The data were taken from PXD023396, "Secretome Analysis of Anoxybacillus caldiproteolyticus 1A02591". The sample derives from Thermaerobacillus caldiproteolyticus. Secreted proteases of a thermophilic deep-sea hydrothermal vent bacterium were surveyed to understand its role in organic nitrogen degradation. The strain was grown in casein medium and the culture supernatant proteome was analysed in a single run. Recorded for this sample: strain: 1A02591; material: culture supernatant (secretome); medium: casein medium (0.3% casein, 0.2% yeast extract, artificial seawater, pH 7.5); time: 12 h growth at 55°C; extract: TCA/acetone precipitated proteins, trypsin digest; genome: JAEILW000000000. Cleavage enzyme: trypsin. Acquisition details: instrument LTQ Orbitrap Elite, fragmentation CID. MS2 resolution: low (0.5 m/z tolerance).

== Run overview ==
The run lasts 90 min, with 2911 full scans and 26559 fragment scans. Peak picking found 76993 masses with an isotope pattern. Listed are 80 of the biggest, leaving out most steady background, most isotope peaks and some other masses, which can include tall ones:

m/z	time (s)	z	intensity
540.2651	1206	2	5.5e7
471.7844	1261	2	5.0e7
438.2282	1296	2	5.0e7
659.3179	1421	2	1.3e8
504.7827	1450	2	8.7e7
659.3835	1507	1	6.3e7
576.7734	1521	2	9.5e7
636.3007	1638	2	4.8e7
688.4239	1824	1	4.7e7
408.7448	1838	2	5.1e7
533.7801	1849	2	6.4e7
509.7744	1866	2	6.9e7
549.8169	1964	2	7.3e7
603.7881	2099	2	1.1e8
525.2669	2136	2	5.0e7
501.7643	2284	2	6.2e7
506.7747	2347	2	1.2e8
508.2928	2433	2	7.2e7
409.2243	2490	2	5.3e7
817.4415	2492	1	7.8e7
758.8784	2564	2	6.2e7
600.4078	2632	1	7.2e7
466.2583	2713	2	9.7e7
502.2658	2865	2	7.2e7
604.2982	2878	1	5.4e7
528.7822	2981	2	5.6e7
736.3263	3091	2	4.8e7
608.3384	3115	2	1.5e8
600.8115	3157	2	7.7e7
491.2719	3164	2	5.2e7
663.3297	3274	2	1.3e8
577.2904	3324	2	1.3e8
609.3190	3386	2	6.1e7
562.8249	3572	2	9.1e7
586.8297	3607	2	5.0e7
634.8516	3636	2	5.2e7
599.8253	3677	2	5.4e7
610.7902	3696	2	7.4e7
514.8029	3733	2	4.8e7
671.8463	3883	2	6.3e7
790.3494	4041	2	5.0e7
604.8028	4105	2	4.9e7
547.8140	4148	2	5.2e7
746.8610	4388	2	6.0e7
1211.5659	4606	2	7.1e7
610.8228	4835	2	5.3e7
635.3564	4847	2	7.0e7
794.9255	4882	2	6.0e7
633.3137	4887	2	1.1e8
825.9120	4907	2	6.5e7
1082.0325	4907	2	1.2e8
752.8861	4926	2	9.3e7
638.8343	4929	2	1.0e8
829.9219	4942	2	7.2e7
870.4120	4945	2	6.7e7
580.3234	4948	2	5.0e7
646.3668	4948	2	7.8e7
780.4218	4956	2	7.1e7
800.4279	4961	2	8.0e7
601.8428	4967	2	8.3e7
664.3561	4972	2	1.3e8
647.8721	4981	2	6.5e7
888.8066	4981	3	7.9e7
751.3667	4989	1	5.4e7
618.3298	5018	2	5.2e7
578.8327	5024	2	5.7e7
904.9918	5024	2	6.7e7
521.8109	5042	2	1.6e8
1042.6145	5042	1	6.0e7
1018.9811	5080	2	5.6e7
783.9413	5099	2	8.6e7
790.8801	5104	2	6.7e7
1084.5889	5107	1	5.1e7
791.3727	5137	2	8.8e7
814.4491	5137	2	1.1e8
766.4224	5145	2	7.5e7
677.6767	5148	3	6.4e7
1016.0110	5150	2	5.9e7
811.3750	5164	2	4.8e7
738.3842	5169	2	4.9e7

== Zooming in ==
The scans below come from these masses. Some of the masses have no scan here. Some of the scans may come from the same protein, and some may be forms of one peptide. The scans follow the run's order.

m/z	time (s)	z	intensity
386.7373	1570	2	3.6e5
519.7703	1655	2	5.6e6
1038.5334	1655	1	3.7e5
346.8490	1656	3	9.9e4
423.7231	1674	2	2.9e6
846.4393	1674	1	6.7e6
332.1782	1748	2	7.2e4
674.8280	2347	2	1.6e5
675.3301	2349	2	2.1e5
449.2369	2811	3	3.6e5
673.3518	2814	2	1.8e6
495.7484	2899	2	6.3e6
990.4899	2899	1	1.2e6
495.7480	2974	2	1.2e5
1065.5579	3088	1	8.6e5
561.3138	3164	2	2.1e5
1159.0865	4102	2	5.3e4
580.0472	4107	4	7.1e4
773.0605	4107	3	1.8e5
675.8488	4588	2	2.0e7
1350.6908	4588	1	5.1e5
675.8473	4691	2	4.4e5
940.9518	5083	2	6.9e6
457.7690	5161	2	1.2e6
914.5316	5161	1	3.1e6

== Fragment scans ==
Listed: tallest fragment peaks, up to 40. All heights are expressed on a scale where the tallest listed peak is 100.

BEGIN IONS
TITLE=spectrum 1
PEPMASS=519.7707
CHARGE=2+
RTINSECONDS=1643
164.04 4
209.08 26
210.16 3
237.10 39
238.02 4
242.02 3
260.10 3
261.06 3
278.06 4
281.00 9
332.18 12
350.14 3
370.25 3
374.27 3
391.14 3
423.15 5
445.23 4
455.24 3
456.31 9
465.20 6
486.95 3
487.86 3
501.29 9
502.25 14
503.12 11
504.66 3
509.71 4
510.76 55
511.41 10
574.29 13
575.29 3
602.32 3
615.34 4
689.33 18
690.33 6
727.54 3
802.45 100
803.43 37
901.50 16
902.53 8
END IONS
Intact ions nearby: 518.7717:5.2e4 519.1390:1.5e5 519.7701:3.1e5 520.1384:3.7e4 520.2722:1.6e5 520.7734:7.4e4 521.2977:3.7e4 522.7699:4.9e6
Plausible peptides: {"HVLDENVGR": "99%"}
Protein: long-chain-alcohol dehydrogenase (HNR31_002379, A0A7W0C0N7, Thermaerobacillus caldiproteolyticus)
Fragment matches: 209.08 a2, 237.10 b2, 332.18 b3-H2O, 350.14 b3, 445.23 y4, 465.20 b4, 510.76 p-H2O++, 574.29 y5, 575.29 y5 M+1, 689.33 y6, 802.45 y7, 803.43 y7 M+1, 901.50 y8, 902.53 y8 M+1

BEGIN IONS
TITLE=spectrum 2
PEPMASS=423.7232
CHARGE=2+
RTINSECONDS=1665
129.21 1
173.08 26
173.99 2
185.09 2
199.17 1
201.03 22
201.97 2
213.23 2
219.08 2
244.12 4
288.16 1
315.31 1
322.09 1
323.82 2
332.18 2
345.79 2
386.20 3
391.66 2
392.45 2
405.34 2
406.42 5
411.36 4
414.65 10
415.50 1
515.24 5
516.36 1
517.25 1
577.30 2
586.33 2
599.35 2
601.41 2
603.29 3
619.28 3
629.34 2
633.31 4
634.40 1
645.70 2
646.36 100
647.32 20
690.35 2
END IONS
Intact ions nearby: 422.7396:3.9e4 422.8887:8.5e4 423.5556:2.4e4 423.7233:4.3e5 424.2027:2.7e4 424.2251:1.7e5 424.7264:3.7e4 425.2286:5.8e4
Plausible peptides: {"TVMEAAPK": "99%"}
Protein: long-chain-alcohol dehydrogenase (HNR31_002379, A0A7W0C0N7, Thermaerobacillus caldiproteolyticus)
Fragment matches: 173.08 a2, 201.03 b2, 244.12 y2, 323.82 y6++, 386.20 y4, 414.65 p-H2O++, 515.24 y5, 516.36 y5 M+1, 603.29 b6, 629.34 y6-NH3, 646.36 y6, 647.32 y6 M+1

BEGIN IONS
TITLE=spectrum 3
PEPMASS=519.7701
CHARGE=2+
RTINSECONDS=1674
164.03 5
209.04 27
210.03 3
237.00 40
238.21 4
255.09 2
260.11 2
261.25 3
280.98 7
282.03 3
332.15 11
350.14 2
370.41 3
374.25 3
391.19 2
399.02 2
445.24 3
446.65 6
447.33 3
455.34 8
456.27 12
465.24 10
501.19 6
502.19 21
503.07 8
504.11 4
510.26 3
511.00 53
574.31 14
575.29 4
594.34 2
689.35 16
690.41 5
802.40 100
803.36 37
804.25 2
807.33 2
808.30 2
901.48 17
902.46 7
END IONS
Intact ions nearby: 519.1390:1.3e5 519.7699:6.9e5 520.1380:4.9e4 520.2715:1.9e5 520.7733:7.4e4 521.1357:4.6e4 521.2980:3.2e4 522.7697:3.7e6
Same precursor as scan 1. Recurring here: scan 1's b2, b3, b4, y4, y5, y6, y7 and y8.
Plausible peptides: {"HVLDENVGR": "99%"}
Protein: long-chain-alcohol dehydrogenase (HNR31_002379, A0A7W0C0N7, Thermaerobacillus caldiproteolyticus)
Fragment matches: 209.04 a2, 237.00 b2, 332.15 b3-H2O, 350.14 b3, 445.24 y4, 447.33 b4-H2O, 465.24 b4, 511.00 p-H2O++, 574.31 y5, 575.29 y5 M+1, 594.34 b5, 689.35 y6, 802.40 y7, 803.36 y7 M+1, 807.33 b7, 901.48 y8, 902.46 y8 M+1

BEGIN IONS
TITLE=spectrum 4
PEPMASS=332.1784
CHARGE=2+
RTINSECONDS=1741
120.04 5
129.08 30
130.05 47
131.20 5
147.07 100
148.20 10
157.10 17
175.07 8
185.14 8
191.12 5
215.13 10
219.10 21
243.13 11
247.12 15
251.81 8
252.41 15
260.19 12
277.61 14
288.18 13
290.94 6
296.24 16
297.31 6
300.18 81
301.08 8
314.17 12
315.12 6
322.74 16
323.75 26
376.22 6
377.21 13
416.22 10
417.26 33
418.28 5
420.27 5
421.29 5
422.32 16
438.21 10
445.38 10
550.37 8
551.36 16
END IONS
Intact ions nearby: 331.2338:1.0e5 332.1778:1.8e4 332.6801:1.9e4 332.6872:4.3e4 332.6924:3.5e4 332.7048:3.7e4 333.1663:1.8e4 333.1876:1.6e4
Plausible peptides: unknown

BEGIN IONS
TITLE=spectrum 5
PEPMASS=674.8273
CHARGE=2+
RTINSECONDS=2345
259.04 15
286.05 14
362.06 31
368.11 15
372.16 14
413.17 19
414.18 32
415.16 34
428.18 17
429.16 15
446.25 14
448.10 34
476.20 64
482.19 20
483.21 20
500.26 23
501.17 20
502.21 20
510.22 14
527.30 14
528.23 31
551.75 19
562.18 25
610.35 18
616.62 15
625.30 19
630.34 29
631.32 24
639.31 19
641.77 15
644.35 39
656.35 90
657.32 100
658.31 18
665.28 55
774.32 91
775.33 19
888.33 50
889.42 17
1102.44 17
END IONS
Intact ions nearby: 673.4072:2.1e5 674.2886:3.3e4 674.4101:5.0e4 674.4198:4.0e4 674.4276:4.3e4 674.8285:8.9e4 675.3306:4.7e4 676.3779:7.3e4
Plausible peptides: {"VFDVNPDGKSDR": "90%"}
Protein: long-chain-alcohol dehydrogenase (HNR31_002379, A0A7W0C0N7, Thermaerobacillus caldiproteolyticus)
Fragment matches: 362.06 b3, 551.75 y10++, 562.18 y5, 625.30 y11++, 774.32 y7, 775.33 y7 M+1, 888.33 y8, 889.42 y8 M+1, 1102.44 y10

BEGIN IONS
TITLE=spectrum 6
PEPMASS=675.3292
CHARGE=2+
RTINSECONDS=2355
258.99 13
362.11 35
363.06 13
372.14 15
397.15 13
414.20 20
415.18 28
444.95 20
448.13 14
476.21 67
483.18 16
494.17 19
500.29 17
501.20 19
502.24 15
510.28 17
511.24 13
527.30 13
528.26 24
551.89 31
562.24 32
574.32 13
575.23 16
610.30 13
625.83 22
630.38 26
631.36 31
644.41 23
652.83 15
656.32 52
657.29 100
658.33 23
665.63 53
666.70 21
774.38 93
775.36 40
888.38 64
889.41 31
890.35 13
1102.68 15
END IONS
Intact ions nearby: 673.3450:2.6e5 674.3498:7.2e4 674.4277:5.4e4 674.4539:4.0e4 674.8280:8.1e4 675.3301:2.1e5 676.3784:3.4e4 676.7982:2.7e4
Plausible peptides: {"VFDVNPDGKSDR isolated at M+1": "75%"}
Protein: long-chain-alcohol dehydrogenase (HNR31_002379, A0A7W0C0N7, Thermaerobacillus caldiproteolyticus), if the peptide is right
Fragment matches: 362.11 b3, 363.06 b3 M+1, 444.95 y8++, 494.17 y9++, 551.89 y10++, 562.24 y5, 575.23 b5, 665.63 p-H2O++, 774.38 y7, 775.36 y7 M+1, 888.38 y8, 889.41 y8 M+1, 1102.68 y10

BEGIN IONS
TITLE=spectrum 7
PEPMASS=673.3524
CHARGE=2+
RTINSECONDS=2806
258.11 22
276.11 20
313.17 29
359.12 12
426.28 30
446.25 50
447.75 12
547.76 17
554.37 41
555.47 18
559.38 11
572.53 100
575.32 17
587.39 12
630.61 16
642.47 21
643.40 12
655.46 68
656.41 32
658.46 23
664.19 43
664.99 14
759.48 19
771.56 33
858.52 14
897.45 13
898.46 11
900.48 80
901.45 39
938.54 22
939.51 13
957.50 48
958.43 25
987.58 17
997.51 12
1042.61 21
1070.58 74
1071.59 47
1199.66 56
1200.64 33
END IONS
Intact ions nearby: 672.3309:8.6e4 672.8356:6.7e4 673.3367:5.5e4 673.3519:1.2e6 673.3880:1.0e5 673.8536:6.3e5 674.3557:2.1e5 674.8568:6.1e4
Plausible peptides: {"SDREVALEGIEK": "99%"}
Protein: long-chain-alcohol dehydrogenase (HNR31_002379, A0A7W0C0N7, Thermaerobacillus caldiproteolyticus)
Fragment matches: 258.11 y2-H2O, 276.11 y2, 359.12 b3, 446.25 y4, 559.38 a5, 572.53 y10++, 575.32 y5, 587.39 b5, 658.46 b6, 664.19 p-H2O++, 759.48 y7, 771.56 b7, 858.52 y8, 900.48 b8, 901.45 b8 M+1, 957.50 b9, 958.43 b9 M+1, 987.58 y9, 1042.61 a10, 1070.58 b10, 1071.59 b10 M+1, 1199.66 b11, 1200.64 b11 M+1

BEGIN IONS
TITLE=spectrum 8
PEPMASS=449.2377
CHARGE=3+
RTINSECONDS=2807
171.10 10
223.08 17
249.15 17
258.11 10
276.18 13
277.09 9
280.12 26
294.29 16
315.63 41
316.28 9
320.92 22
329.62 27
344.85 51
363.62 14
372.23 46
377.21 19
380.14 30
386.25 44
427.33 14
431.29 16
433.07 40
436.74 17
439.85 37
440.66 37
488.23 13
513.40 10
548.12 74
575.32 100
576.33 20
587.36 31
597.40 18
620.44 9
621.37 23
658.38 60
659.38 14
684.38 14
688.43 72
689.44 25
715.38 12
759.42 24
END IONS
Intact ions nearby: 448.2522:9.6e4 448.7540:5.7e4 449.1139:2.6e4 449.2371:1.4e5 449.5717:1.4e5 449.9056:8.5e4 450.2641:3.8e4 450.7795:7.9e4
Same neutral mass as scan 7, in a different charge state and at about the same time. Recurring here: that scan's b5, b6, y2, y5 and y7.
Plausible peptides: {"SDREVALEGIEK": "90%"}
Protein: long-chain-alcohol dehydrogenase (HNR31_002379, A0A7W0C0N7, Thermaerobacillus caldiproteolyticus)
Fragment matches: 276.18 y2, 294.29 b5++, 320.92 b6-H2O++, 329.62 b6++, 344.85 y6++, 377.21 b7-H2O++, 380.14 y7++, 386.25 b7++, 488.23 b4, 575.32 y5, 576.33 y5 M+1, 587.36 b5, 658.38 b6, 659.38 b6 M+1, 688.43 y6, 689.44 y6 M+1, 759.42 y7

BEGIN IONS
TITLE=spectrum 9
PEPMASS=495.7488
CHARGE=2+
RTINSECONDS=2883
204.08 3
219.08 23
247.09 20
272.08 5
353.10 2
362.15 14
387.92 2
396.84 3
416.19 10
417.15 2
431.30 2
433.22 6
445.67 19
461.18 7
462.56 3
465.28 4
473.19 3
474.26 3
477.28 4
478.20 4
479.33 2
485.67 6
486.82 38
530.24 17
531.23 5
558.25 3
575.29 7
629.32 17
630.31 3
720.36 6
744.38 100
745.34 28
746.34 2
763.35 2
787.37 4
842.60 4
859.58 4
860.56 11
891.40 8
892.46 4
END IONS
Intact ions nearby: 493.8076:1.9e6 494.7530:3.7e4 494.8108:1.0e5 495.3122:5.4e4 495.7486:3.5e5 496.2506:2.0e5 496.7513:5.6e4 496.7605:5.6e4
Against scan 5, this peptide measures about 358.16 Da lighter. The peaks in common include scan 5's b3. Moved by the same mass: that scan's y5 to 204.08 (y2 here), y7 to 416.19 (y4 here), y8 to 530.24 (y5 here), y10 to 744.38 (y7 here).
Plausible peptides: {"VFDVNPDGK": "99%"}
Protein: long-chain-alcohol dehydrogenase (HNR31_002379, A0A7W0C0N7, Thermaerobacillus caldiproteolyticus)
Fragment matches: 204.08 y2, 219.08 a2, 247.09 b2, 362.15 b3, 416.19 y4, 417.15 y4 M+1, 433.22 a4, 461.18 b4, 486.82 p-H2O++, 530.24 y5, 531.23 y5 M+1, 558.25 b5-NH3, 575.29 b5, 629.32 y6, 630.31 y6 M+1, 744.38 y7, 745.34 y7 M+1, 787.37 b7, 891.40 y8, 892.46 y8 M+1

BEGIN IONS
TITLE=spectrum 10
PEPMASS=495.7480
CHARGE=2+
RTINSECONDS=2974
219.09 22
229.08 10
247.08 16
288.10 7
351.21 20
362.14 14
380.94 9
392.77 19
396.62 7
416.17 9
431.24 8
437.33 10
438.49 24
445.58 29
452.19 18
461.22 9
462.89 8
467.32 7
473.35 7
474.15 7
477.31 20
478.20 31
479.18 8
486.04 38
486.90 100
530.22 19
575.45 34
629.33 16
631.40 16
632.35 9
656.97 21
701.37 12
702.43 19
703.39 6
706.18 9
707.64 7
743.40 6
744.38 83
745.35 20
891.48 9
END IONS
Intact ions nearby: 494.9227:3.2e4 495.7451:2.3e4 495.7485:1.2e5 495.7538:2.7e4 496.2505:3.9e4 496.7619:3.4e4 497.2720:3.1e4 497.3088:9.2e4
Same precursor as scan 9, but 2 min later. Shared peaks include scan 9's b3, b4, b5, y4, y5, y6, y7 and y8.
Plausible peptides: {"VFDVNPDGK": "99%"}
Protein: long-chain-alcohol dehydrogenase (HNR31_002379, A0A7W0C0N7, Thermaerobacillus caldiproteolyticus)
Fragment matches: 219.09 a2, 229.08 b2-H2O, 247.08 b2, 362.14 b3, 416.17 y4, 437.33 y8-H2O++, 461.22 b4, 486.90 p-H2O++, 530.22 y5, 575.45 b5, 629.33 y6, 744.38 y7, 745.35 y7 M+1, 891.48 y8

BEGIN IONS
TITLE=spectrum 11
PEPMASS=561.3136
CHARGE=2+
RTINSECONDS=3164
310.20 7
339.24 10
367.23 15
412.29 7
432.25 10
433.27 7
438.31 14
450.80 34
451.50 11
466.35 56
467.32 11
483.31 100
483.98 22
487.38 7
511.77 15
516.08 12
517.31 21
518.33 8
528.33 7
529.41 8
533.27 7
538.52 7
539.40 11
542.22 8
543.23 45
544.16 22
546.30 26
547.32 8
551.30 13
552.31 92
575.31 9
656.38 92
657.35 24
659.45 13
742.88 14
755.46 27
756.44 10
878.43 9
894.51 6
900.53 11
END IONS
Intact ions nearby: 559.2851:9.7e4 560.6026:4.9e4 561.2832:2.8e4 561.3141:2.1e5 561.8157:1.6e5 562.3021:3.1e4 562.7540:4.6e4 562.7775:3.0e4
Plausible peptides: {"VGPIVPGEEPK": "90%"}
Protein: Cytochrome c biogenesis protein (HNR31_000041, A0A7V9Z3B4, Thermaerobacillus caldiproteolyticus)
Fragment matches: 339.24 a4, 367.23 b4, 466.35 b5, 467.32 b5 M+1, 483.31 y9++, 511.77 y10++, 542.22 y5-NH3, 552.31 p-H2O++, 656.38 y6, 657.35 y6 M+1, 755.46 y7, 756.44 y7 M+1, 878.43 b9

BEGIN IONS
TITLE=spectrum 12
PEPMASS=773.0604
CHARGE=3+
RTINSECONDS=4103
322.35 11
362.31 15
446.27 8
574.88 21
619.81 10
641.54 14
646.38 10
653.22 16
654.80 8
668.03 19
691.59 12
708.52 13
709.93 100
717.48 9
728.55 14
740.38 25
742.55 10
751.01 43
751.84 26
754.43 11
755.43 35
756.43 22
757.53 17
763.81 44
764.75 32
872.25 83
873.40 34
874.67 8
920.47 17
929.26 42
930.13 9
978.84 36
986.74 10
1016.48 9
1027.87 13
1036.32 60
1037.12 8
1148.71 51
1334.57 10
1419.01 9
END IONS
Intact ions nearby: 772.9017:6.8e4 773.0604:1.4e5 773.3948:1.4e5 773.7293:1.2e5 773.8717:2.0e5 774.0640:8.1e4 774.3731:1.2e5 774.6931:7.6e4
Plausible peptides: {"VFDVNPDGKSDREVALEGIEK": "90%"}
Protein: long-chain-alcohol dehydrogenase (HNR31_002379, A0A7W0C0N7, Thermaerobacillus caldiproteolyticus)
Fragment matches: 574.88 y5 or b5, 728.55 y13-NH3++ or y13-H2O++, 872.25 y16++ or b16++, 929.26 y17++, 978.84 y18++, 1036.32 y19++

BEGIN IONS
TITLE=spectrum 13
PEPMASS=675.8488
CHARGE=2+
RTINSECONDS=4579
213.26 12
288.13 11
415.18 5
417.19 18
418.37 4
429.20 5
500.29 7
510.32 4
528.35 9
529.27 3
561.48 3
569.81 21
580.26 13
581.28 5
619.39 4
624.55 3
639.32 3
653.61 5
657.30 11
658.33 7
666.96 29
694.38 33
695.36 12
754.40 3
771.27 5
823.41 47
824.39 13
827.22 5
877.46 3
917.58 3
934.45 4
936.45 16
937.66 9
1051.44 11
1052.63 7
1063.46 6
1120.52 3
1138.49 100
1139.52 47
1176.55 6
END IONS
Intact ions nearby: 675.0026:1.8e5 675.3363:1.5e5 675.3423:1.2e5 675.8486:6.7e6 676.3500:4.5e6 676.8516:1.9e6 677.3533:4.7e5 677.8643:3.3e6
Plausible peptides: {"LVSDLENYELR": "99%"}
Protein: long-chain-alcohol dehydrogenase (HNR31_002379, A0A7W0C0N7, Thermaerobacillus caldiproteolyticus)
Fragment matches: 213.26 b2, 288.13 y2, 415.18 b4, 417.19 y3, 418.37 y3 M+1, 500.29 a5, 510.32 b5-H2O, 528.35 b5, 529.27 b5 M+1, 569.81 y9++, 580.26 y4, 581.28 y4 M+1, 619.39 y10++, 639.32 b6-H2O, 657.30 b6, 666.96 p-H2O++, 694.38 y5, 695.36 y5 M+1, 754.40 b7-NH3, 771.27 b7, 823.41 y6, 824.39 y6 M+1, 934.45 b8, 936.45 y7, 1051.44 y8, 1052.63 y8 M+1, 1063.46 b9, 1120.52 y9-H2O, 1138.49 y9, 1139.52 y9 M+1, 1176.55 b10

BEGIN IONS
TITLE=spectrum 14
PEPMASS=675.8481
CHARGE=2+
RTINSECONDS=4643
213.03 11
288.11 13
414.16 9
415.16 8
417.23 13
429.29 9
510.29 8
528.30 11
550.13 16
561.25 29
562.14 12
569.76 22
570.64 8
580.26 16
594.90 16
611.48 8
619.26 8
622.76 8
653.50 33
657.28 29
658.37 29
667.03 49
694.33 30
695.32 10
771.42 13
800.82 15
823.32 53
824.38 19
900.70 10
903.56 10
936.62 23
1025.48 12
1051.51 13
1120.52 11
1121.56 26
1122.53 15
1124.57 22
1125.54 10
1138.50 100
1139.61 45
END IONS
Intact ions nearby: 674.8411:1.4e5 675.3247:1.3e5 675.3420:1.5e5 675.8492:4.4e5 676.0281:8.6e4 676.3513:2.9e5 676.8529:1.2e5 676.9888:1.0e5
Same precursor as scan 13. Shared peaks include that scan's y3, y4, y5, y6, y8, y9, y9++ and y10++.
Plausible peptides: {"LVSDLENYELR": "99%"}
Protein: long-chain-alcohol dehydrogenase (HNR31_002379, A0A7W0C0N7, Thermaerobacillus caldiproteolyticus)
Fragment matches: 213.03 b2, 288.11 y2, 415.16 b4, 417.23 y3, 510.29 b5-H2O, 528.30 b5, 569.76 y9++, 580.26 y4, 619.26 y10++, 657.28 b6, 667.03 p-H2O++, 694.33 y5, 695.32 y5 M+1, 771.42 b7, 823.32 y6, 824.38 y6 M+1, 1051.51 y8, 1120.52 y9-H2O, 1121.56 y9-NH3, 1122.53 y9-NH3 M+1, 1138.50 y9, 1139.61 y9 M+1

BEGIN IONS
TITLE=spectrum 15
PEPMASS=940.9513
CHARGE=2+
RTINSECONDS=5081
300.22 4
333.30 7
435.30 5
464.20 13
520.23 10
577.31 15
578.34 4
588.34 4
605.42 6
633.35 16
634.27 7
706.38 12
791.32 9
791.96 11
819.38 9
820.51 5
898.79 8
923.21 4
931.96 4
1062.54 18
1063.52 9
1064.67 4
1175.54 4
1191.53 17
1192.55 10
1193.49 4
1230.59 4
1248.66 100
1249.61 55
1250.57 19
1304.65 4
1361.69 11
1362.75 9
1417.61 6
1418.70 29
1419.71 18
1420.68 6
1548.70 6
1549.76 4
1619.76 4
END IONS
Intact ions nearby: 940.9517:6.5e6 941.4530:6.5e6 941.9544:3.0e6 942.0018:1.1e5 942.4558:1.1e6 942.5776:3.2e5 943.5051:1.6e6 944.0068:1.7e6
Plausible peptides: {"LADYGIGEENLELMADK": "99%"}
Protein: long-chain-alcohol dehydrogenase (HNR31_002379, A0A7W0C0N7, Thermaerobacillus caldiproteolyticus)
Fragment matches: 300.22 b3, 333.30 y3, 435.30 a4, 464.20 y4, 520.23 b5, 577.31 y5, 578.34 y5 M+1, 605.42 a6, 633.35 b6, 634.27 b6 M+1, 706.38 y6, 791.32 y14++ or a8, 819.38 b8 or y7, 931.96 p-H2O++, 1062.54 y9, 1063.52 y9 M+1, 1175.54 b11, 1191.53 y10, 1192.55 y10 M+1, 1230.59 y11-H2O, 1248.66 y11, 1249.61 y11 M+1, 1304.65 b12, 1361.69 y12, 1362.75 y12 M+1, 1417.61 b13, 1418.70 y13, 1419.71 y13 M+1, 1548.70 b14, 1549.76 b14 M+1, 1619.76 b15

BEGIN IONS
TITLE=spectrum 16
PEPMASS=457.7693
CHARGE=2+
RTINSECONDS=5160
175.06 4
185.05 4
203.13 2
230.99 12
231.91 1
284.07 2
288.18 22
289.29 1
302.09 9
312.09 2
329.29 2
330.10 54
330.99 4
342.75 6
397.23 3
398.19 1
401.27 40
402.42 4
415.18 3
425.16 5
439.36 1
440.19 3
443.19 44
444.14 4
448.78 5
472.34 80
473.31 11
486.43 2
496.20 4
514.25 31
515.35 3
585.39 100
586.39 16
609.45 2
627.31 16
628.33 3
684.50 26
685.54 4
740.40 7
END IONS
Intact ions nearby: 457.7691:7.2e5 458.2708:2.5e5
Plausible peptides: {"DDVLAILR": "99%"}
Protein: long-chain-alcohol dehydrogenase (HNR31_002379, A0A7W0C0N7, Thermaerobacillus caldiproteolyticus)
Fragment matches: 175.06 y1, 203.13 a2, 230.99 b2, 288.18 y2, 302.09 a3, 312.09 b3-H2O, 330.10 b3, 342.75 y6++, 401.27 y3, 402.42 y3 M+1, 415.18 a4, 425.16 b4-H2O, 443.19 b4, 444.14 b4 M+1, 448.78 p-H2O++, 472.34 y4, 473.31 y4 M+1, 496.20 b5-H2O, 514.25 b5, 515.35 b5 M+1, 585.39 y5, 586.39 y5 M+1, 609.45 b6-H2O, 627.31 b6, 628.33 b6 M+1, 684.50 y6, 685.54 y6 M+1, 740.40 b7

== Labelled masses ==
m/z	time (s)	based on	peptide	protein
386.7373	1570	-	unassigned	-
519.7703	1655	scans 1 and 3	HVLDENVGR	long-chain-alcohol dehydrogenase (A0A7W0C0N7)
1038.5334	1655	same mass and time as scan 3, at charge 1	HVLDENVGR	long-chain-alcohol dehydrogenase (A0A7W0C0N7)
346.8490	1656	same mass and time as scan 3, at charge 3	HVLDENVGR	long-chain-alcohol dehydrogenase (A0A7W0C0N7)
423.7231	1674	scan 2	TVMEAAPK	long-chain-alcohol dehydrogenase (A0A7W0C0N7)
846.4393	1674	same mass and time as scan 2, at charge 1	TVMEAAPK	long-chain-alcohol dehydrogenase (A0A7W0C0N7)
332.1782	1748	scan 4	unassigned	-
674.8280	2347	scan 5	VFDVNPDGKSDR	long-chain-alcohol dehydrogenase (A0A7W0C0N7)
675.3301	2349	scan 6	VFDVNPDGKSDR isolated at M+1 (uncertain)	long-chain-alcohol dehydrogenase (A0A7W0C0N7), if the peptide is right
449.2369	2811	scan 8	SDREVALEGIEK	long-chain-alcohol dehydrogenase (A0A7W0C0N7)
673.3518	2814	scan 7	SDREVALEGIEK	long-chain-alcohol dehydrogenase (A0A7W0C0N7)
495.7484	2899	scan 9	VFDVNPDGK	long-chain-alcohol dehydrogenase (A0A7W0C0N7)
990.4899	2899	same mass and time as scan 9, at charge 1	VFDVNPDGK	long-chain-alcohol dehydrogenase (A0A7W0C0N7)
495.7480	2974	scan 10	VFDVNPDGK	long-chain-alcohol dehydrogenase (A0A7W0C0N7)
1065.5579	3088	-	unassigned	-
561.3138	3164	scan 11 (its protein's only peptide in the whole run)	VGPIVPGEEPK	Cytochrome c biogenesis protein (A0A7V9Z3B4) (rests on one peptide)
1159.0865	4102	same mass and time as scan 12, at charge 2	VFDVNPDGKSDREVALEGIEK	long-chain-alcohol dehydrogenase (A0A7W0C0N7)
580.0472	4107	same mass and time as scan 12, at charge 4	VFDVNPDGKSDREVALEGIEK	long-chain-alcohol dehydrogenase (A0A7W0C0N7)
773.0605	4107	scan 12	VFDVNPDGKSDREVALEGIEK	long-chain-alcohol dehydrogenase (A0A7W0C0N7)
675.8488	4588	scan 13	LVSDLENYELR	long-chain-alcohol dehydrogenase (A0A7W0C0N7)
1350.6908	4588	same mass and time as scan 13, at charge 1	LVSDLENYELR	long-chain-alcohol dehydrogenase (A0A7W0C0N7)
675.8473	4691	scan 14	LVSDLENYELR	long-chain-alcohol dehydrogenase (A0A7W0C0N7)
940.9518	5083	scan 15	LADYGIGEENLELMADK	long-chain-alcohol dehydrogenase (A0A7W0C0N7)
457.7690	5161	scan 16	DDVLAILR	long-chain-alcohol dehydrogenase (A0A7W0C0N7)
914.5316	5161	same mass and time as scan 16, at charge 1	DDVLAILR	long-chain-alcohol dehydrogenase (A0A7W0C0N7)

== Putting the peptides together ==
- Scans 1, 2, 3, 5, 7, 8, 9, 10, 12, 13, 14, 15 and 16: 9 peptides of long-chain-alcohol dehydrogenase (HNR31_002379, A0A7W0C0N7, Thermaerobacillus caldiproteolyticus). These scans cover residues 223-241, 295-303, 311-331, 345-361 and 377-384 of its 387 residues. Scan 6 may belong here too.